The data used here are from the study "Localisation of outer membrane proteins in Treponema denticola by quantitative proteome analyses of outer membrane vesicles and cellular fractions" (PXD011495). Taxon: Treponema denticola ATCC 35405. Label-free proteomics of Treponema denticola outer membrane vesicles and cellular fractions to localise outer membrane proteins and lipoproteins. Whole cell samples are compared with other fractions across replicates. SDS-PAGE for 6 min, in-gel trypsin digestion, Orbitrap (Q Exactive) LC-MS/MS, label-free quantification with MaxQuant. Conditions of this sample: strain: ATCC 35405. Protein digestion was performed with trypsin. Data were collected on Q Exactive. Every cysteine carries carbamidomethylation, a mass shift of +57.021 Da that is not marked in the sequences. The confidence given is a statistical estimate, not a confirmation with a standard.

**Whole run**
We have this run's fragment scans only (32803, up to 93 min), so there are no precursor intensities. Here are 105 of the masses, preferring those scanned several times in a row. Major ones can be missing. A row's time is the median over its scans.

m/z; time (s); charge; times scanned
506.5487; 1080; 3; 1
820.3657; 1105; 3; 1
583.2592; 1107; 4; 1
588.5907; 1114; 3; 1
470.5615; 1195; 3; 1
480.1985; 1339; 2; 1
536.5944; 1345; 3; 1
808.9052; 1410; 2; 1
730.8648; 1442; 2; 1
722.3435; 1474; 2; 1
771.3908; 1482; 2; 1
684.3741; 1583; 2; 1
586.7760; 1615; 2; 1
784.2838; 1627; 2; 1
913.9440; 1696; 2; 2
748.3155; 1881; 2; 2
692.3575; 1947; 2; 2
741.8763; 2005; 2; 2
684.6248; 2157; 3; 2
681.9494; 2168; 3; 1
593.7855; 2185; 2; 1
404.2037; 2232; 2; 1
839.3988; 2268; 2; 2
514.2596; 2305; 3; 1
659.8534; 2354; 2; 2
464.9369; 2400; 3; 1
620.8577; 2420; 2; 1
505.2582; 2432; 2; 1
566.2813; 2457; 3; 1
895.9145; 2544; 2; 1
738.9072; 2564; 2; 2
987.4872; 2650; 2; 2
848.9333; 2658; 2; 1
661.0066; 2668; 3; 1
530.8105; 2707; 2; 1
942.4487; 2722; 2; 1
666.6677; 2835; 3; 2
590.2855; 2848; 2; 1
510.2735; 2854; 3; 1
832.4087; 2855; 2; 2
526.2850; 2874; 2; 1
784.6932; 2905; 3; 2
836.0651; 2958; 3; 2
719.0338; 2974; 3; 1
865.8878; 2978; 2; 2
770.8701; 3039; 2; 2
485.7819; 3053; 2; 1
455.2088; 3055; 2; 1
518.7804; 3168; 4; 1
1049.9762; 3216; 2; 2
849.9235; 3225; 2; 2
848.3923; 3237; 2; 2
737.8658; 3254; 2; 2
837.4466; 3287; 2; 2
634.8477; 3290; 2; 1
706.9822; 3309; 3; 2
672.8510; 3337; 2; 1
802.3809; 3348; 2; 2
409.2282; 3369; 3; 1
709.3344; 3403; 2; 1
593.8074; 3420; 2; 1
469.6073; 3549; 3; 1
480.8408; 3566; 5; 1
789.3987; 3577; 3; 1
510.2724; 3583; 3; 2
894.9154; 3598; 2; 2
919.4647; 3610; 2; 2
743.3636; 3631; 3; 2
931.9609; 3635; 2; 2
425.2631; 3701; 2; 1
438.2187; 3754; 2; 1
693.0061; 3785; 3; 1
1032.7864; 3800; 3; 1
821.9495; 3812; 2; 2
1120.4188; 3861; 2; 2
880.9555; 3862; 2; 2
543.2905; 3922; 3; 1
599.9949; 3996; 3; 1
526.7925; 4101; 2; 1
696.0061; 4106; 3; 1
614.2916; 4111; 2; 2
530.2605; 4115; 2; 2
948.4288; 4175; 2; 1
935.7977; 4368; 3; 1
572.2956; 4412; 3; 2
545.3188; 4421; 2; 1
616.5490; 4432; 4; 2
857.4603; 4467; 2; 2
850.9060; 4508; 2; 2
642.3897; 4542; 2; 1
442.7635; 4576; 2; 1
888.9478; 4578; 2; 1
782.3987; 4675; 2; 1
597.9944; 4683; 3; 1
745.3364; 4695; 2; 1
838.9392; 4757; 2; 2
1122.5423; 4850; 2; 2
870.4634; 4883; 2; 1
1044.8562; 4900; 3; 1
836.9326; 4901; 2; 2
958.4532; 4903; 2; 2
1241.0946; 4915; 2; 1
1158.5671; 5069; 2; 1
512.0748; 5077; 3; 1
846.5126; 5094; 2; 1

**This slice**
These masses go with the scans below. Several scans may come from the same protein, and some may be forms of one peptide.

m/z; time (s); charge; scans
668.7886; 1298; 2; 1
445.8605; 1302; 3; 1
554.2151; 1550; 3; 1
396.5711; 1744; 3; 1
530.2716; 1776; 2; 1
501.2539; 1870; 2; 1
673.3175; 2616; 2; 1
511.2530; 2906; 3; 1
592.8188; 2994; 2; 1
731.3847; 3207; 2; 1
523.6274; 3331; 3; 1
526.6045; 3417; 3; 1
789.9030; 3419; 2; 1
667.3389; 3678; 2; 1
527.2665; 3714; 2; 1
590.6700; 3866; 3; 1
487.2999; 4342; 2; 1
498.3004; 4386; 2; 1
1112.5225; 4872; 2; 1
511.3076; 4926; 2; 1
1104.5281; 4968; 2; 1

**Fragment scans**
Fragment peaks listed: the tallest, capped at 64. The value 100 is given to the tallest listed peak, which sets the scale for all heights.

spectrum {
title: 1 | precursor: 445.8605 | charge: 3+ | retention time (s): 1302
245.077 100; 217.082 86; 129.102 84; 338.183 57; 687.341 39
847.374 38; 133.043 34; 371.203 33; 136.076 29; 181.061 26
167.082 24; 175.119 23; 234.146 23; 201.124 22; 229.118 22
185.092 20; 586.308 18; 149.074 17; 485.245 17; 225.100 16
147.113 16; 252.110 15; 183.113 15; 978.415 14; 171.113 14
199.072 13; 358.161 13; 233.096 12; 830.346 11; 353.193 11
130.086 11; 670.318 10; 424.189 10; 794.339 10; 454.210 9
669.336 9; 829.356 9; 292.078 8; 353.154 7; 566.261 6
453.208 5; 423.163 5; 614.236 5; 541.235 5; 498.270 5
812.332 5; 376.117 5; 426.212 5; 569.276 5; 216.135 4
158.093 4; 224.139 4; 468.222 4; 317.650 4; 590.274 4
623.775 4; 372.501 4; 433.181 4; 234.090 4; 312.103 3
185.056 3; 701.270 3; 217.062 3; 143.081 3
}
Peak labels: 129.102 y1-H2O | 687.341 y6 | 847.374 y7 | 133.043 C(cam) immonium | 371.203 y3 | 234.146 y2 | 201.124 a2 | 229.118 b2 | 485.245 y4 | 147.113 y1 | 978.415 y8 | 358.161 b3 | 830.346 y7-NH3 | 353.193 y3-H2O | 130.086 y1-NH3 | 670.318 y6-NH3 | 424.189 y7^2 | 669.336 y6-H2O | 829.356 y7-H2O | 353.154 TNH internal | 376.117 DEM internal | 216.135 y2-H2O | 468.222 y4-NH3
Rank 1: IDEMCTTNHSK
Estimated confidence: near certain

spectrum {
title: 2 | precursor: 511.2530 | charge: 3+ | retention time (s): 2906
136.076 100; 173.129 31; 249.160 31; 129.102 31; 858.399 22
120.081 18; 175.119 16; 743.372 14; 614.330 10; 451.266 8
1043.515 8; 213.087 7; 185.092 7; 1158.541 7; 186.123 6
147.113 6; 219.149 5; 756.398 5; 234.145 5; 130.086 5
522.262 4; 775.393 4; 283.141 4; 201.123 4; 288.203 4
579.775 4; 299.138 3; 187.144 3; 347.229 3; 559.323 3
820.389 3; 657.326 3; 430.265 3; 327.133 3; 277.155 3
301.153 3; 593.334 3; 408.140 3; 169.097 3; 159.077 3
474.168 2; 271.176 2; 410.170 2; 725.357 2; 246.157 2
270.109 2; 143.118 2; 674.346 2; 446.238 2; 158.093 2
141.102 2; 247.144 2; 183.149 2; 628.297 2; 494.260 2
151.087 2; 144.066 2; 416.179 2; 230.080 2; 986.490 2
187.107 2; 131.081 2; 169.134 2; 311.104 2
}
Peak labels: 136.076 Y immonium | 249.160 a2 | 858.399 y6 | 175.119 y1 | 743.372 y5 | 614.330 y4 | 451.266 y3 | 1043.515 y8 | 213.087 PD internal | 185.092 PD-CO internal | 1158.541 y9 | 186.123 GK internal | 522.262 y8^2 | 288.203 y2 | 579.775 y9^2 | 299.138 YY-CO internal | 657.326 b6-NH3 | 327.133 YY internal | 277.155 b2 | 301.153 DGK internal | 408.140 DEY internal | 271.176 y2-NH3 | 725.357 y5-H2O | 270.109 PDG internal | 674.346 b6 | 158.093 y1-NH3 | 628.297 y10^2 | 416.179 DGKD internal | 986.490 y7
Rank 1: YLPDGKDEYYIR
Estimated confidence: near certain

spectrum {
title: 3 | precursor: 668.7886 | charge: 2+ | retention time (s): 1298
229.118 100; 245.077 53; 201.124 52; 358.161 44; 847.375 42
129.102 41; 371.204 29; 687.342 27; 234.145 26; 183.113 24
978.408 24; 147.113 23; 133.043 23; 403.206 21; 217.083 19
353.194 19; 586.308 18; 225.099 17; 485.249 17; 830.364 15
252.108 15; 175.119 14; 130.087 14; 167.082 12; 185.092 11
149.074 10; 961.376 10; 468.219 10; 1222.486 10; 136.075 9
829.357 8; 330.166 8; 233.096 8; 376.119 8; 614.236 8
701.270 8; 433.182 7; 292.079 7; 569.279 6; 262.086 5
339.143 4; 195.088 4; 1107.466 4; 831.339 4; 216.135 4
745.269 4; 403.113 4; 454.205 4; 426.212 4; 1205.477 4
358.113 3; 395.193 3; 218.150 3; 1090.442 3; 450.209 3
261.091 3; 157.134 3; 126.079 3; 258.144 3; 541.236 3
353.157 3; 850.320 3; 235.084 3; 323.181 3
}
Peak labels: 229.118 b2 | 245.077 DE internal | 201.124 a2 | 358.161 b3 | 847.375 y7 | 129.102 y1-H2O | 371.204 y3 | 687.342 y6 | 234.145 y2 | 978.408 y8 | 147.113 y1 | 133.043 C(cam) immonium | 217.083 DE-CO internal | 353.194 y3-H2O | 225.099 HS internal | 485.249 y4 | 830.364 y7-H2O iso1 | 252.108 NH internal | 130.087 y1-NH3 | 468.219 y4-NH3 | 1222.486 y10 | 829.357 y7-H2O | 330.166 a3 | 233.096 EM-CO internal | 376.119 DEM internal | 292.079 MC internal | 262.086 CT internal | 339.143 NHS internal | 1107.466 y9 | 216.135 y2-H2O | 454.205 TTNH internal | 1090.442 y9-NH3 | 261.091 EM internal | 353.157 TNH internal
Rank 1: IDEMCTTNHSK via the M+1 peak
Estimated confidence: near certain

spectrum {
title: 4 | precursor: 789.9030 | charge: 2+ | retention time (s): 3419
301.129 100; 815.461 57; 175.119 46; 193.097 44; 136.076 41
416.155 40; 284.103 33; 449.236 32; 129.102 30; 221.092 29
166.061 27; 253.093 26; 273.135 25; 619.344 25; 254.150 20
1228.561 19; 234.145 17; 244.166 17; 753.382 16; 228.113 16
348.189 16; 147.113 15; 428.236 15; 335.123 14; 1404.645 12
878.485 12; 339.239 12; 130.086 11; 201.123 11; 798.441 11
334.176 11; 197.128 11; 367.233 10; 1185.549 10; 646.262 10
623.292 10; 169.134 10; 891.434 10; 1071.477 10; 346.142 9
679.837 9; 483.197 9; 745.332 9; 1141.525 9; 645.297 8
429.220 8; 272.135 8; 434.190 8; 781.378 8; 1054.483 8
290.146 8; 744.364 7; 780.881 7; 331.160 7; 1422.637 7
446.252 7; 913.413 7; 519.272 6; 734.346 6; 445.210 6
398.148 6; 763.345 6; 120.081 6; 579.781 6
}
Peak labels: 301.129 b2 | 815.461 y8 | 136.076 Y immonium | 416.155 b3 | 449.236 y4 | 129.102 y1-H2O | 253.093 HD internal | 273.135 a2 | 619.344 y6 | 254.150 PVG internal | 234.145 y2 | 348.189 y3 | 147.113 y1 | 130.086 y1-NH3 | 201.123 TV internal | 798.441 y8-NH3 | 197.128 VP internal | 367.233 PVGI internal | 646.262 b5-H2O | 169.134 VP-CO internal | 745.332 b6-H2O | 781.378 p-NH3^2 iso1 | 780.881 p-NH3^2 | 331.160 y3-NH3 | 398.148 b3-H2O | 763.345 b6 | 120.081 F immonium
Rank 1: YHDFTVPVGITNSK via the M+1 peak
Estimated confidence: near certain

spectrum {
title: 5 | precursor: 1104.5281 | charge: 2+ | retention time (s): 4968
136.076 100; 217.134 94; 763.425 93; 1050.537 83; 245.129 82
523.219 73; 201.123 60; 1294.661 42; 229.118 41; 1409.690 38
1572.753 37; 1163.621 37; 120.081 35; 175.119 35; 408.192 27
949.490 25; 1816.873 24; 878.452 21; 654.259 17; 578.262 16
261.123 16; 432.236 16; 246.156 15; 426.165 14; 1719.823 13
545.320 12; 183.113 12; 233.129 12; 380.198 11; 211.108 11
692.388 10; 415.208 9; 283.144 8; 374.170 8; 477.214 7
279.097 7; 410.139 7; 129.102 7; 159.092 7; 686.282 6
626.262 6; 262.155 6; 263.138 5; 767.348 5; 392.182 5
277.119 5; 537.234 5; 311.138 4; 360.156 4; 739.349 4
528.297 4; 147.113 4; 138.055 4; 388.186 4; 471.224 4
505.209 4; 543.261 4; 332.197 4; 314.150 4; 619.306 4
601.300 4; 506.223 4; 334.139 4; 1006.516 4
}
Peak labels: 136.076 Y immonium | 217.134 PF-CO internal | 763.425 y6 | 1050.537 y9 | 245.129 PF internal | 523.219 PFYD internal | 201.123 a2 | 1294.661 y11 | 229.118 b2 | 1409.690 y12 | 1572.753 y13 | 1163.621 y10 | 120.081 F immonium | 175.119 y1 | 408.192 YPF internal | 949.490 y8 | 1816.873 y15 | 878.452 y7 | 654.259 PFYDM internal | 261.123 YP internal | 432.236 y3 | 246.156 y2 | 426.165 FYD internal | 1719.823 y14 | 545.320 y4 | 233.129 YP-CO internal | 211.108 b2-H2O | 692.388 y5 | 415.208 y3-NH3 | 283.144 FY-CO internal | 374.170 b3-H2O | 279.097 YD internal | 410.139 YDM internal | 159.092 W immonium | 263.138 VY internal | 767.348 PFYDMI internal | 392.182 b3 | 311.138 FY internal | 528.297 y4-NH3 | 471.224 b4-H2O | 332.197 AFL internal | 334.139 DAF internal
Rank 1: EVYPFYDMITADAFLWAR
Estimated confidence: near certain

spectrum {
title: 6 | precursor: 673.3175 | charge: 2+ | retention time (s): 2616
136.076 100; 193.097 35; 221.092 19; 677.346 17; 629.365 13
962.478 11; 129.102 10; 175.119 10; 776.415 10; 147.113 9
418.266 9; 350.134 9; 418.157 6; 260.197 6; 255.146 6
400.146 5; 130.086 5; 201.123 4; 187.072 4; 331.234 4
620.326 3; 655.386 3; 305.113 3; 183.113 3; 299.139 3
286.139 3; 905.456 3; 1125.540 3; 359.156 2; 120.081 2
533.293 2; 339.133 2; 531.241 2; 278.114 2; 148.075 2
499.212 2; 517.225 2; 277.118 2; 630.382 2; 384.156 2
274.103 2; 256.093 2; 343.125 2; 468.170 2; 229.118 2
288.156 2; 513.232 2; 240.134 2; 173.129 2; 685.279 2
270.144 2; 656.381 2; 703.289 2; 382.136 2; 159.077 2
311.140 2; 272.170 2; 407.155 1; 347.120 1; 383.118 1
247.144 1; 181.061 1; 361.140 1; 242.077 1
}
Peak labels: 136.076 Y immonium | 193.097 a2 | 221.092 b2 | 677.346 y7 | 962.478 y10 | 129.102 y1-H2O | 776.415 y8 | 147.113 y1 | 418.266 y4 | 350.134 YGE internal | 260.197 y2 | 130.086 y1-NH3 | 201.123 EV-CO internal | 187.072 GE internal | 331.234 y3 | 620.326 y6 | 286.139 GEV internal | 905.456 y9 | 1125.540 y11 | 359.156 VGSD internal | 533.293 y5 | 384.156 b3 | 274.103 DSA internal | 256.093 DSA-H2O internal | 229.118 EV internal | 159.077 SA internal | 347.120 GSDS internal
Rank 1: GYYGEVGSDSAIK
Estimated confidence: near certain

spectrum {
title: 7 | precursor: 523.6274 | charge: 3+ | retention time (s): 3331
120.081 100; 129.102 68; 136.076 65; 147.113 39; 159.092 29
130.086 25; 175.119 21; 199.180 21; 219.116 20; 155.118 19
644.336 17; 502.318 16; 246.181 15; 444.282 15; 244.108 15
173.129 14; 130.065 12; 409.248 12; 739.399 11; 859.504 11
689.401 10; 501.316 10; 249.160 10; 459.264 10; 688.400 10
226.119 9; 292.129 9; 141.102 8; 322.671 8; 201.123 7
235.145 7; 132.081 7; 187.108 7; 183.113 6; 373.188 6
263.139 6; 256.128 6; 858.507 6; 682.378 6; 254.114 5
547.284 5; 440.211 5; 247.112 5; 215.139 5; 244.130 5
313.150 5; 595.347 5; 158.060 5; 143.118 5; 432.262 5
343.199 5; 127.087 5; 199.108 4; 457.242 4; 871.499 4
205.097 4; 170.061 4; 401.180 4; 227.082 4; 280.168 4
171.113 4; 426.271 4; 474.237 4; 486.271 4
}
Peak labels: 120.081 F immonium | 129.102 y1-H2O | 136.076 Y immonium | 147.113 y1 | 130.086 y1-NH3 | 199.180 a2 | 246.181 y2 | 409.248 y3 | 739.399 y7 | 292.129 FGS internal | 682.378 y6 | 595.347 y5 | 343.199 KDV internal | 457.242 KDVN internal
Rank 1: IIKDVNFGSSVYVK
Estimated confidence: very likely

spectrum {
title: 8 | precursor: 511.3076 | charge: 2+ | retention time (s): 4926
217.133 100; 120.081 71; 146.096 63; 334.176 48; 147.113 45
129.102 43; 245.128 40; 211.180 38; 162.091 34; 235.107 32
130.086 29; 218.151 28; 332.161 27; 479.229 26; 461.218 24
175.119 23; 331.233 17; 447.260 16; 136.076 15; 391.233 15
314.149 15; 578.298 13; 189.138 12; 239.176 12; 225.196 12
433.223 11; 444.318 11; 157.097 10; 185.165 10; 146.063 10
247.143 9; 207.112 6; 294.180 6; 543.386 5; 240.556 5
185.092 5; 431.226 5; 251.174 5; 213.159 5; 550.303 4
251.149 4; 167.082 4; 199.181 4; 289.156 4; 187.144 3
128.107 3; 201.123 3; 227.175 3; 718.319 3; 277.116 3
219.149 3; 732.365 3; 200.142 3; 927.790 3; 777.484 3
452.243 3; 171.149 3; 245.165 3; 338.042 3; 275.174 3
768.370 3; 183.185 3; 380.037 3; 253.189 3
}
Peak labels: 217.133 a2 | 120.081 F immonium | 146.096 a1 | 334.176 SFV internal | 147.113 y1 | 129.102 y1-H2O | 245.128 b2 | 235.107 SF internal | 130.086 y1-NH3 | 218.151 y2 | 332.161 b3 | 479.229 b4 | 461.218 b4-H2O | 331.233 y3 | 447.260 SFVI internal | 314.149 b3-H2O | 578.298 b5 | 444.318 y4 | 185.165 VI-CO internal | 247.143 FV internal | 207.112 SF-CO internal | 543.386 y5 | 213.159 VI internal | 550.303 a5 | 199.181 IL-CO internal | 201.123 y2-NH3 | 227.175 IL internal | 219.149 FV-CO internal | 777.484 y7
Rank 1: (+26)-FASFVILAK
Estimated confidence: very likely

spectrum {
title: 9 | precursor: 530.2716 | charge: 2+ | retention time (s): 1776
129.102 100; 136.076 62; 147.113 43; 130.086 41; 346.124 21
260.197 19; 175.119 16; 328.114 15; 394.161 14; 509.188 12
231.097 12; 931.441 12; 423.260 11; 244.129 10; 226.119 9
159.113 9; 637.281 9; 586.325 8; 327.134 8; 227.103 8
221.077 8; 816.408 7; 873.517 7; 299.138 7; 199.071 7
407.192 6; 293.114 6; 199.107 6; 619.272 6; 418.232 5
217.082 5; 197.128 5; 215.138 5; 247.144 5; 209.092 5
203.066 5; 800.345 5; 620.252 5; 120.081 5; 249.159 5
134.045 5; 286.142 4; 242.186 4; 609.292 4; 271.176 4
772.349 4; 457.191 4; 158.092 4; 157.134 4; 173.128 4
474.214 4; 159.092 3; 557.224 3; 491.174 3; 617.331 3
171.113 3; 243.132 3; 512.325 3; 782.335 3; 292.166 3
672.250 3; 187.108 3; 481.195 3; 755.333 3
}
Peak labels: 129.102 y1-H2O | 136.076 Y immonium | 147.113 y1 | 130.086 y1-NH3 | 346.124 DTE internal | 260.197 y2 | 328.114 DTE-H2O internal | 394.161 TEY internal | 509.188 DTEY internal | 231.097 TE internal | 931.441 y7 | 423.260 y3 | 244.129 b2 | 226.119 b2-H2O | 637.281 b5 | 586.325 y4 | 327.134 YY internal | 227.103 b2-NH3 | 816.408 y6 | 299.138 YY-CO internal | 199.071 DT-H2O internal | 293.114 EY internal | 619.272 b5-H2O | 217.082 DT internal | 800.345 b6 | 620.252 b5-NH3 | 242.186 y2-H2O | 772.349 a6 | 457.191 b4-NH3 | 474.214 b4 | 557.224 TEYY internal | 782.335 b6-H2O
Rank 1: KDTEYYLK
Estimated confidence: near certain

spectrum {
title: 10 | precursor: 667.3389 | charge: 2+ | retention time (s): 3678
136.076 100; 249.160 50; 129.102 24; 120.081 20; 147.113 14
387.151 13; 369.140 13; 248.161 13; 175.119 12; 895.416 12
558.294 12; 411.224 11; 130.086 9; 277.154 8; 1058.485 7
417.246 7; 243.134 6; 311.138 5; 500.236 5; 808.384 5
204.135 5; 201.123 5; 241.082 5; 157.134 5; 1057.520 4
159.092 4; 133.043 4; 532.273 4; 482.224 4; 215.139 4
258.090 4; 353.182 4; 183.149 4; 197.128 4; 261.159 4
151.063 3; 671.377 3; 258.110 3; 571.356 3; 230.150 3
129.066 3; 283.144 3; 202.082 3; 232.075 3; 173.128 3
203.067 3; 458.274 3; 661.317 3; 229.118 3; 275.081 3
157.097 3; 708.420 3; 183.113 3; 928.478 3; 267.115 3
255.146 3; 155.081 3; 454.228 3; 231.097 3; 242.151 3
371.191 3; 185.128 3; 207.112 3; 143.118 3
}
Peak labels: 136.076 Y immonium | 249.160 a2 | 129.102 y1-H2O | 120.081 F immonium | 147.113 y1 | 387.151 EEQ internal | 369.140 EEQ-H2O internal | 248.161 y2 | 558.294 y4 | 411.224 y3 | 130.086 y1-NH3 | 277.154 b2 | 243.134 IE internal | 311.138 FY internal | 500.236 IEEQ internal | 1057.520 y8 | 215.139 IE-CO internal | 353.182 EQI-H2O internal | 261.159 IF internal | 671.377 y5 | 258.110 EQ internal | 230.150 y2-H2O | 283.144 FY-CO internal | 928.478 y7 | 242.151 QI internal | 371.191 EQI internal
Rank 1: YIEEQIFYTK
Estimated confidence: near certain
Likely interfering peptide: GSMYSFEDIER [z=2] - 175.119 y1 | 417.246 y3 | 532.273 y4 | 661.317 y5 | 808.384 y6 | 895.416 y7 | 1058.485 y8

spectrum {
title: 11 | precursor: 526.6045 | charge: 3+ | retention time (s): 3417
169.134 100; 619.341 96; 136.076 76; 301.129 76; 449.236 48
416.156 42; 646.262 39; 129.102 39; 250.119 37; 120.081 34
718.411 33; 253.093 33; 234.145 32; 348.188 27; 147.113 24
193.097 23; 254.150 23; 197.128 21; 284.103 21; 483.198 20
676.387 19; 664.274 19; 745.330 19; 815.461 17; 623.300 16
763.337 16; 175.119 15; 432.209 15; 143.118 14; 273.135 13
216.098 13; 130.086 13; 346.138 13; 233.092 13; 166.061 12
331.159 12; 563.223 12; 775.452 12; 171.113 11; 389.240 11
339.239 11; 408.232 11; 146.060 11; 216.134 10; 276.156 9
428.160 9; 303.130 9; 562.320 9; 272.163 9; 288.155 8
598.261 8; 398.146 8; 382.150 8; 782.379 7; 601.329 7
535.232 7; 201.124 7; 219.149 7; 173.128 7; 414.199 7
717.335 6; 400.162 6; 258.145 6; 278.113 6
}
Peak labels: 169.134 VP-CO internal | 619.341 y6 | 136.076 Y immonium | 301.129 b2 | 449.236 y4 | 416.156 b3 | 646.262 b5-H2O | 129.102 y1-H2O | 120.081 F immonium | 718.411 y7 | 253.093 HD internal | 234.145 y2 | 348.188 y3 | 147.113 y1 | 254.150 PVG internal | 197.128 VP internal | 664.274 b5 | 745.330 b6-H2O | 815.461 y8 | 763.337 b6 | 432.209 y4-NH3 | 143.118 GI-CO internal | 273.135 a2 | 216.098 TN internal | 130.086 y1-NH3 | 331.159 y3-NH3 | 563.223 b4 | 171.113 GI internal | 408.232 y8^2 | 216.134 y2-H2O | 303.130 TNS internal | 562.320 y5 | 398.146 b3-H2O | 601.329 y6-H2O | 535.232 a4 | 201.124 TV internal | 173.128 TV-CO internal | 400.162 HDF internal
Rank 1: YHDFTVPVGITNSK
Estimated confidence: near certain

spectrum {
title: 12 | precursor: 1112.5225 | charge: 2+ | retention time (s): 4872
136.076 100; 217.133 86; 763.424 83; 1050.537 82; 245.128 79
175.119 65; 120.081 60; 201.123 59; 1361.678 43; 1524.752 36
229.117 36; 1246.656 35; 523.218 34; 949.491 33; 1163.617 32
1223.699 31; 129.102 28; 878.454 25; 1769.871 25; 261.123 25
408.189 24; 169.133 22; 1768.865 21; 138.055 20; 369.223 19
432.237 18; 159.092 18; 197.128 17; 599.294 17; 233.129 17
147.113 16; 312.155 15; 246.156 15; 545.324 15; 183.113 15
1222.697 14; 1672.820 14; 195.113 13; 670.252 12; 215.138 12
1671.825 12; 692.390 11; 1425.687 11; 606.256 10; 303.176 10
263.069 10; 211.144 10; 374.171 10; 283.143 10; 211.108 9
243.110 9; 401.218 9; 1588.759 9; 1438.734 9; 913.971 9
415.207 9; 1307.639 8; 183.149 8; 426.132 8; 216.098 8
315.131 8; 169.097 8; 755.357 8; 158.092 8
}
Against scan 5, this peptide measures about 15.99 Da heavier. The peaks in common include scan 5's y3, y4, y5, y6, y7, y8, y9 and y10. Shifted by that mass: that scan's y12 to 1425.687, y13 to 1588.759.
Peak labels: 136.076 Y immonium | 217.133 PF-CO internal | 763.424 y6 | 1050.537 y9 | 245.128 PF internal | 175.119 y1 | 120.081 F immonium | 201.123 a2 | 1524.752 y13-CH4SO | 229.117 b2 | 1246.656 y11-CH4SO | 523.218 PFYD internal | 949.491 y8 | 1163.617 y10 | 878.454 y7 | 1769.871 y15-CH4SO iso1 | 261.123 YP internal | 1768.865 y15-CH4SO | 432.237 y3 | 159.092 W immonium | 197.128 IT-H2O internal | 233.129 YP-CO internal | 246.156 y2 | 545.324 y4 | 1672.820 y14-CH4SO iso1 | 670.252 PFYDM(ox) internal | 215.138 IT internal | 1671.825 y14-CH4SO | 692.390 y5 | 1425.687 y12 | 263.069 DM(ox) internal | 374.171 b3-H2O | 211.108 b2-H2O | 1588.759 y13 | 415.207 y3-NH3 | 426.132 YDM(ox) internal | 158.092 y1-NH3
Rank 1: EVYPFYDM(ox)ITADAFLWAR
Estimated confidence: near certain

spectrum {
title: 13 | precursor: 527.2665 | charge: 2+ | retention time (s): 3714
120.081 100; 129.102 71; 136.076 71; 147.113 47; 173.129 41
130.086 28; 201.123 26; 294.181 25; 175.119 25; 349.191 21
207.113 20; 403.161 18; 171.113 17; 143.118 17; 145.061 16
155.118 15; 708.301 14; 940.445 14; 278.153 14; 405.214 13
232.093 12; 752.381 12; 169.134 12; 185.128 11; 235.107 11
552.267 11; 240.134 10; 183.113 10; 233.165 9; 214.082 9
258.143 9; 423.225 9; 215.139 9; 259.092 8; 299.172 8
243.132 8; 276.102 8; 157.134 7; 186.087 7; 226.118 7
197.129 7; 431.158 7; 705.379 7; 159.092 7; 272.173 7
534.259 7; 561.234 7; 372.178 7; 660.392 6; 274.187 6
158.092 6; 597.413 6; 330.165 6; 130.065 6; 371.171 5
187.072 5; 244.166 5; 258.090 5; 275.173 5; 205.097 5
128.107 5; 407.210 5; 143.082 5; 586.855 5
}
Peak labels: 120.081 F immonium | 129.102 y1-H2O | 147.113 y1 | 130.086 y1-NH3 | 294.181 y2 | 171.113 b2 | 143.118 a2 | 940.445 y8 | 405.214 y3-H2O | 752.381 y6 | 552.267 y4 | 423.225 y3 | 276.102 GMS internal | 534.259 y4-H2O | 372.178 IEE internal | 330.165 SIE internal | 371.171 b4-H2O | 258.090 GMS-H2O internal
Rank 1: IGMSIEEFK
Estimated confidence: near certain

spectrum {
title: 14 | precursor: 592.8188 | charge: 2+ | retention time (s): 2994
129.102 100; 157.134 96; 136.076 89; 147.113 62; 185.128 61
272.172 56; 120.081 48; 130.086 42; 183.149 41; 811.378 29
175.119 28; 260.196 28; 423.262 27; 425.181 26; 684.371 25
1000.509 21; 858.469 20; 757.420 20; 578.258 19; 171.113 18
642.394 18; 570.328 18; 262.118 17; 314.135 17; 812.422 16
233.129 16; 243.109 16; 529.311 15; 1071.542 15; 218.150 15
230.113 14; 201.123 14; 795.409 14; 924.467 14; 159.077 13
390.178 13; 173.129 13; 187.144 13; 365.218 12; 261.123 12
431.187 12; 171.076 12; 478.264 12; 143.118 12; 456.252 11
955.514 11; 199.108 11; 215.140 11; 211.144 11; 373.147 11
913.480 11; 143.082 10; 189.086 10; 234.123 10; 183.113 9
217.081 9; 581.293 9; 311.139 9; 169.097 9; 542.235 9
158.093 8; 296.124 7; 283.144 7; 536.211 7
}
Peak labels: 129.102 y1-H2O | 157.134 a2 | 136.076 Y immonium | 147.113 y1 | 185.128 b2 | 120.081 F immonium | 130.086 y1-NH3 | 260.196 y2 | 423.262 y3 | 425.181 NFY internal | 684.371 y5 | 1000.509 y8 | 570.328 y4 | 262.118 NF internal | 812.422 y6 | 243.109 QN internal | 1071.542 y9 | 230.113 TQ internal | 795.409 y6-NH3 | 159.077 AS internal | 390.178 QNF internal | 431.187 STQN internal | 171.076 ST-H2O internal | 913.480 y7 | 189.086 ST internal | 234.123 NF-CO internal | 311.139 FY internal | 283.144 FY-CO internal
Rank 1: IASTQNFYLK
Estimated confidence: near certain
Likely interfering peptide: YPITESEFAK [z=2] - 218.150 y2 | 261.123 b2 | 365.218 y3 | 581.293 y5 | 811.378 y7 | 924.467 y8

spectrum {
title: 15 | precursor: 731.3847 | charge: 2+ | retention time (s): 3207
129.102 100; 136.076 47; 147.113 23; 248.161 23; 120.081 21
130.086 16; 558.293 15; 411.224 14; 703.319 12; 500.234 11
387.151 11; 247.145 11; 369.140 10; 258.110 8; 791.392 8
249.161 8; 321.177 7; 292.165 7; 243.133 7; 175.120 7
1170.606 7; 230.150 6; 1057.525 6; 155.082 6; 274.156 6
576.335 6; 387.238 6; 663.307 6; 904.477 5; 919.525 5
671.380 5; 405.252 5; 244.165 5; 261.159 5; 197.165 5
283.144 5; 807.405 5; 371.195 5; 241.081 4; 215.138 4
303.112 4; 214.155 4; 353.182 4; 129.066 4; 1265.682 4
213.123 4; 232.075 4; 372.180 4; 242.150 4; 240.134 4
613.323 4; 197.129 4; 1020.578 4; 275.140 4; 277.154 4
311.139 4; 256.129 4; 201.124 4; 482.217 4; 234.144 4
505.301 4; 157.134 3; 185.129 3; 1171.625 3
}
Compared with scan 10, the neutral mass is about 128.09 Da heavier. Recurring here: that scan's y1, y2, y3, y4, y5 and y8. Shifted by that mass: that scan's b2 to 405.252 (b3 here).
Peak labels: 129.102 y1-H2O | 136.076 Y immonium | 147.113 y1 | 248.161 y2 | 120.081 F immonium | 130.086 y1-NH3 | 558.293 y4 | 411.224 y3 | 500.234 IEEQ internal | 387.151 EEQ internal | 369.140 EEQ-H2O internal | 791.392 b6 | 292.165 b2 | 1170.606 y9 | 230.150 y2-H2O | 1057.525 y8 | 274.156 b2-H2O | 387.238 b3-H2O | 904.477 b7 | 671.380 y5 | 405.252 b3 | 371.195 EQI internal | 353.182 EQI-H2O internal | 372.180 IEE internal | 275.140 b2-NH3
Rank 1: KYIEEQIFYTK
Estimated confidence: near certain

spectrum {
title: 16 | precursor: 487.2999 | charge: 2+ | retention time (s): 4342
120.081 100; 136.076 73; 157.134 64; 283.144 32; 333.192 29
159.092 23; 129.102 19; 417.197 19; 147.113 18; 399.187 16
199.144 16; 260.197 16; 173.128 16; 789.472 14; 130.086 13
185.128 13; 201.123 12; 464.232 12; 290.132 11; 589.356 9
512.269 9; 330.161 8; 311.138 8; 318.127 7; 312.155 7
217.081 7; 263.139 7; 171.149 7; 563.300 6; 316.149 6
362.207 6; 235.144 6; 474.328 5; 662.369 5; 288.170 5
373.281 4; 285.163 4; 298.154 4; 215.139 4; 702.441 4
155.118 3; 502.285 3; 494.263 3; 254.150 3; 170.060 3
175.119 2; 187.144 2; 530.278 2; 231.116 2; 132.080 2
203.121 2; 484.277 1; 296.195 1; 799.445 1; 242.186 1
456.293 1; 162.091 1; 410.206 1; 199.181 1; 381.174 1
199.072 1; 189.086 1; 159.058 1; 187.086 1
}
Peak labels: 157.134 a2 | 129.102 y1-H2O | 417.197 SIDT internal | 147.113 y1 | 260.197 y2 | 789.472 y7 | 130.086 y1-NH3 | 185.128 b2 | 589.356 y5 | 316.149 SID internal | 474.328 y4 | 373.281 y3 | 702.441 y6 | 254.150 b3-H2O | 242.186 y2-H2O
Rank 1: ALSIDTILK
Estimated confidence: near certain
Likely interfering peptide: FYVVMWK [z=2] - 311.138 b2 | 333.192 y2 | 410.206 b3 | 464.232 y3 | 563.300 y4 | 662.369 y5

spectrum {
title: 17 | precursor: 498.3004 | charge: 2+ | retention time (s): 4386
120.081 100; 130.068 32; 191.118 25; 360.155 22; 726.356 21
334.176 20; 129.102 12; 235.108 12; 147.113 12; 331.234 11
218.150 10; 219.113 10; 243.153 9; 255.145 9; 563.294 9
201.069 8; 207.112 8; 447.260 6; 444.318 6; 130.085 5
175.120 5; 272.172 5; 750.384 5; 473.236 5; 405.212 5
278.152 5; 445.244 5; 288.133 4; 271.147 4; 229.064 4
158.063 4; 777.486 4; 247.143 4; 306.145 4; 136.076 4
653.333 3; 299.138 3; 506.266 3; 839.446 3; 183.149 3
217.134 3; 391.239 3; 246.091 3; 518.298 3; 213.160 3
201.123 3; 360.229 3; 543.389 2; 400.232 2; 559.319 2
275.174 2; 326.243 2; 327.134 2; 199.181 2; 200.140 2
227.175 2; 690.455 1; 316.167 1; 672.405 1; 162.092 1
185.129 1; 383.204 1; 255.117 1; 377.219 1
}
Against scan 8, this peptide measures about 26.01 Da lighter. Recurring here: scan 8's y1, y2, y3, y4, y5 and y7. Shifted by that mass: that scan's b2 to 219.113, b3 to 306.145.
Peak labels: 120.081 F immonium | 191.118 a2 | 334.176 SFV internal | 129.102 y1-H2O | 235.108 SF internal | 147.113 y1 | 331.234 y3 | 218.150 y2 | 219.113 b2 | 207.112 SF-CO internal | 447.260 SFVI internal | 444.318 y4 | 130.085 y1-NH3 | 405.212 ASFV internal | 278.152 a3 | 288.133 b3-H2O | 777.486 y7 | 247.143 FV internal | 306.145 b3 | 213.160 VI internal | 201.123 y2-NH3 | 360.229 FVI internal | 543.389 y5 | 326.243 VIL internal | 199.181 IL-CO internal | 200.140 y2-H2O | 227.175 IL internal | 690.455 y6 | 316.167 SFV-H2O internal | 185.129 LA internal
Rank 1: FASFVILAK
Estimated confidence: near certain

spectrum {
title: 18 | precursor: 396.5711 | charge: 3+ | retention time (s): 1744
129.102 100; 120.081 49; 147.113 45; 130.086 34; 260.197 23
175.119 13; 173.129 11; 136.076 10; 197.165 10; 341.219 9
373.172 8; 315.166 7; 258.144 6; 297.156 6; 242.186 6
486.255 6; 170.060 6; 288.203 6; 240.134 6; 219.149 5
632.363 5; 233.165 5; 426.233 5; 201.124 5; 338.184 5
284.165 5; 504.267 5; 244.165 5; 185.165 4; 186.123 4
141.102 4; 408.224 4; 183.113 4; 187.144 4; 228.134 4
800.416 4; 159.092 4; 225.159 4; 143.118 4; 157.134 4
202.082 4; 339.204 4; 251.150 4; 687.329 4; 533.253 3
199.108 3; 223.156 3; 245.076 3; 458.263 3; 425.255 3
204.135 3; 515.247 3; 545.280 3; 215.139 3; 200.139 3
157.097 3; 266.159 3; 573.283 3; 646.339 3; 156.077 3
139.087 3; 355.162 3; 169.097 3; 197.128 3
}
Peak labels: 129.102 y1-H2O | 147.113 y1 | 130.086 y1-NH3 | 260.197 y2 | 373.172 KED internal | 315.166 LNS internal | 297.156 LNS-H2O internal | 242.186 b2 | 486.255 y4-H2O | 632.363 y5 | 426.233 b4-NH3 | 504.267 y4 | 225.159 b2-NH3 | 339.204 b3-NH3 | 458.263 SIKE internal | 425.255 b4-H2O | 355.162 KED-H2O internal
Rank 1: KLNSIKEDIK
Estimated confidence: near certain

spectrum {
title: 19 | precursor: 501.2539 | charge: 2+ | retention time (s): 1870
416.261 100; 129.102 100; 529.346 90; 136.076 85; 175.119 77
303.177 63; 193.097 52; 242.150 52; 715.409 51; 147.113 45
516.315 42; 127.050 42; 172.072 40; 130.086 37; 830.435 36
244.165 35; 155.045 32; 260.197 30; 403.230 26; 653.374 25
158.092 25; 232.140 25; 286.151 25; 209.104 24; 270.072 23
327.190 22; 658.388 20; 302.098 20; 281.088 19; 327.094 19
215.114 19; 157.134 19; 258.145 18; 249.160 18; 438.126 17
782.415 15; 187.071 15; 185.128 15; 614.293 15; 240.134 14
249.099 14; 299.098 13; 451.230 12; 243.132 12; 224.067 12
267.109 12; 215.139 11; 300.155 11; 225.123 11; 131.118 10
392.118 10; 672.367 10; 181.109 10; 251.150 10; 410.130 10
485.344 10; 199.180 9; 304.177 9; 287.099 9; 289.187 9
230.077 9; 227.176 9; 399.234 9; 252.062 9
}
Peak labels: 416.261 y4 | 529.346 y5 | 175.119 y1 | 303.177 y3 | 242.150 IAG internal | 715.409 y7 | 172.072 b2 | 830.435 y8 | 155.045 b2-NH3 | 158.092 y1-NH3 | 232.140 y2 | 286.151 y3-NH3 | 270.072 b3-NH3 | 658.388 y6 | 302.098 DGE internal | 327.094 b4-NH3 | 215.114 y2-NH3 | 300.155 GEI internal | 287.099 b3 | 399.234 y4-NH3
Rank 1: GNDGEIIAGR
Estimated confidence: near certain

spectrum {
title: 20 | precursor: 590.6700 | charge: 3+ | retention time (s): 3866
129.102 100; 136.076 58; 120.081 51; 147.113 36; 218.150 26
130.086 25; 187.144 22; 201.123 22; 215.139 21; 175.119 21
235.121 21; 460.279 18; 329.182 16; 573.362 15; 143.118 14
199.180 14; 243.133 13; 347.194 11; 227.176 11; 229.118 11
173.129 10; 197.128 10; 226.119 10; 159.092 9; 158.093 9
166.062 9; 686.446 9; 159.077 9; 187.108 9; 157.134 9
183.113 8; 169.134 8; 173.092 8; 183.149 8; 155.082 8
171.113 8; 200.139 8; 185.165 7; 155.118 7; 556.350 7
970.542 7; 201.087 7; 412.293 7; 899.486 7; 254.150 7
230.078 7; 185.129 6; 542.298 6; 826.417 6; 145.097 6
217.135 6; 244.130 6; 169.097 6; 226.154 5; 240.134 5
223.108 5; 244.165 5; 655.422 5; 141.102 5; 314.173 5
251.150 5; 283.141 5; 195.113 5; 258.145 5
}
Peak labels: 129.102 y1-H2O | 147.113 y1 | 218.150 y2 | 130.086 y1-NH3 | 201.123 y2-NH3 | 460.279 y4 | 329.182 y3-H2O | 573.362 y5 | 347.194 y3 | 226.119 GSV-H2O internal | 686.446 y6 | 183.113 b2-NH3 | 200.139 b2 | 556.350 b6 | 412.293 b4 | 899.486 b9 | 244.130 GSV internal | 226.154 b5-H2O^2 | 240.134 LGS-H2O internal | 655.422 b7 | 141.102 b3-H2O^2 | 314.173 IEA internal | 258.145 LGS internal
Rank 1: KAVLGSVEDNALIIEAK
Estimated confidence: near certain

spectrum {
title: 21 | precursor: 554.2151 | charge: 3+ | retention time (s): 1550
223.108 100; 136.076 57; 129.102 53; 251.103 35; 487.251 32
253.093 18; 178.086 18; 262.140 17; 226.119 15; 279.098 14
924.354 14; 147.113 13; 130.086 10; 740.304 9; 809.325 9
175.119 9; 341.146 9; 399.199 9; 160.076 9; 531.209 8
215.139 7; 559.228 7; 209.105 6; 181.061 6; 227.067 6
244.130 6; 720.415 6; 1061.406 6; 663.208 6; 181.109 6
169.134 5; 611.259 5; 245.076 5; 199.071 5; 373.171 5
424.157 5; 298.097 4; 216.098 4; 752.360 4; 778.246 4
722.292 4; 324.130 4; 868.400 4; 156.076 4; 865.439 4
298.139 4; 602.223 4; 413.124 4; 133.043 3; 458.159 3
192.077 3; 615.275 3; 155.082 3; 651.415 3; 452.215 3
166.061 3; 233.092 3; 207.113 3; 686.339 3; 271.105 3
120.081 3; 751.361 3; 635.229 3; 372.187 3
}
Peak labels: 223.108 a2 | 136.076 Y immonium | 129.102 y1-H2O | 251.103 b2 | 253.093 HD internal | 262.140 y2 | 279.098 YD internal | 924.354 y7 | 147.113 y1 | 130.086 y1-NH3 | 809.325 y6 | 399.199 y3 | 531.209 y8^2 | 559.228 y4 | 209.105 AH internal | 244.130 y2-H2O | 1061.406 y8 | 181.109 AH-CO internal | 298.097 CH internal | 722.292 y5 | 324.130 AHD internal | 413.124 CHD internal | 133.043 C(cam) immonium | 233.092 b2-H2O
Rank 1: SYDYAHDSYCHDK
Estimated confidence: near certain

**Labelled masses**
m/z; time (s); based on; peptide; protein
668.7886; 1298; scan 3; IDEMCTTNHSK via the M+1 peak; DUF4954 domain-containing protein (Q73PF3)
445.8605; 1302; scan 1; IDEMCTTNHSK; DUF4954 domain-containing protein (Q73PF3)
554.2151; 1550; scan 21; SYDYAHDSYCHDK; DUF4954 domain-containing protein (Q73PF3)
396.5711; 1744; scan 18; KLNSIKEDIK; DUF4954 domain-containing protein (Q73PF3)
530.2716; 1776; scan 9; KDTEYYLK; DUF4954 domain-containing protein (Q73PF3)
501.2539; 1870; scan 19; GNDGEIIAGR; DUF4954 domain-containing protein (Q73PF3)
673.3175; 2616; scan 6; GYYGEVGSDSAIK; DUF4954 domain-containing protein (Q73PF3)
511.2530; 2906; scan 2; YLPDGKDEYYIR; DUF4954 domain-containing protein (Q73PF3)
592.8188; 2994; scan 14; IASTQNFYLK; DUF4954 domain-containing protein (Q73PF3)
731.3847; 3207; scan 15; KYIEEQIFYTK; DUF4954 domain-containing protein (Q73PF3)
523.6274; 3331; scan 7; IIKDVNFGSSVYVK; DUF4954 domain-containing protein (Q73PF3)
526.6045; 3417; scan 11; YHDFTVPVGITNSK; DUF4954 domain-containing protein (Q73PF3)
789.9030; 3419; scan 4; YHDFTVPVGITNSK via the M+1 peak; DUF4954 domain-containing protein (Q73PF3)
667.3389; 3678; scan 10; YIEEQIFYTK; DUF4954 domain-containing protein (Q73PF3)
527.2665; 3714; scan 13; IGMSIEEFK; DUF4954 domain-containing protein (Q73PF3)
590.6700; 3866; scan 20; KAVLGSVEDNALIIEAK; DUF4954 domain-containing protein (Q73PF3)
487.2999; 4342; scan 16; ALSIDTILK; DUF4954 domain-containing protein (Q73PF3)
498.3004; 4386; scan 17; FASFVILAK; DUF4954 domain-containing protein (Q73PF3)
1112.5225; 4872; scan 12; EVYPFYDM(ox)ITADAFLWAR; DUF4954 domain-containing protein (Q73PF3)
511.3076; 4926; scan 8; (+26)-FASFVILAK; DUF4954 domain-containing protein (Q73PF3)
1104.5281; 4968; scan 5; EVYPFYDMITADAFLWAR; DUF4954 domain-containing protein (Q73PF3)

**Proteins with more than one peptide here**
- Scans 1, 2, 3, 4, 5, 6, 7, 8, 9, 10, 11, 12, 13, 14, 15, 16, 17, 18, 19, 20 and 21: 17 peptides of DUF4954 domain-containing protein (TDE_0846, Q73PF3). These scans cover residues 18-29, 86-109, 141-151, 179-196, 220-232, 236-249, 368-377, 393-401, 496-504, 562-570, 591-600, 613-625, 659-669 and 689-713 of its 720 residues.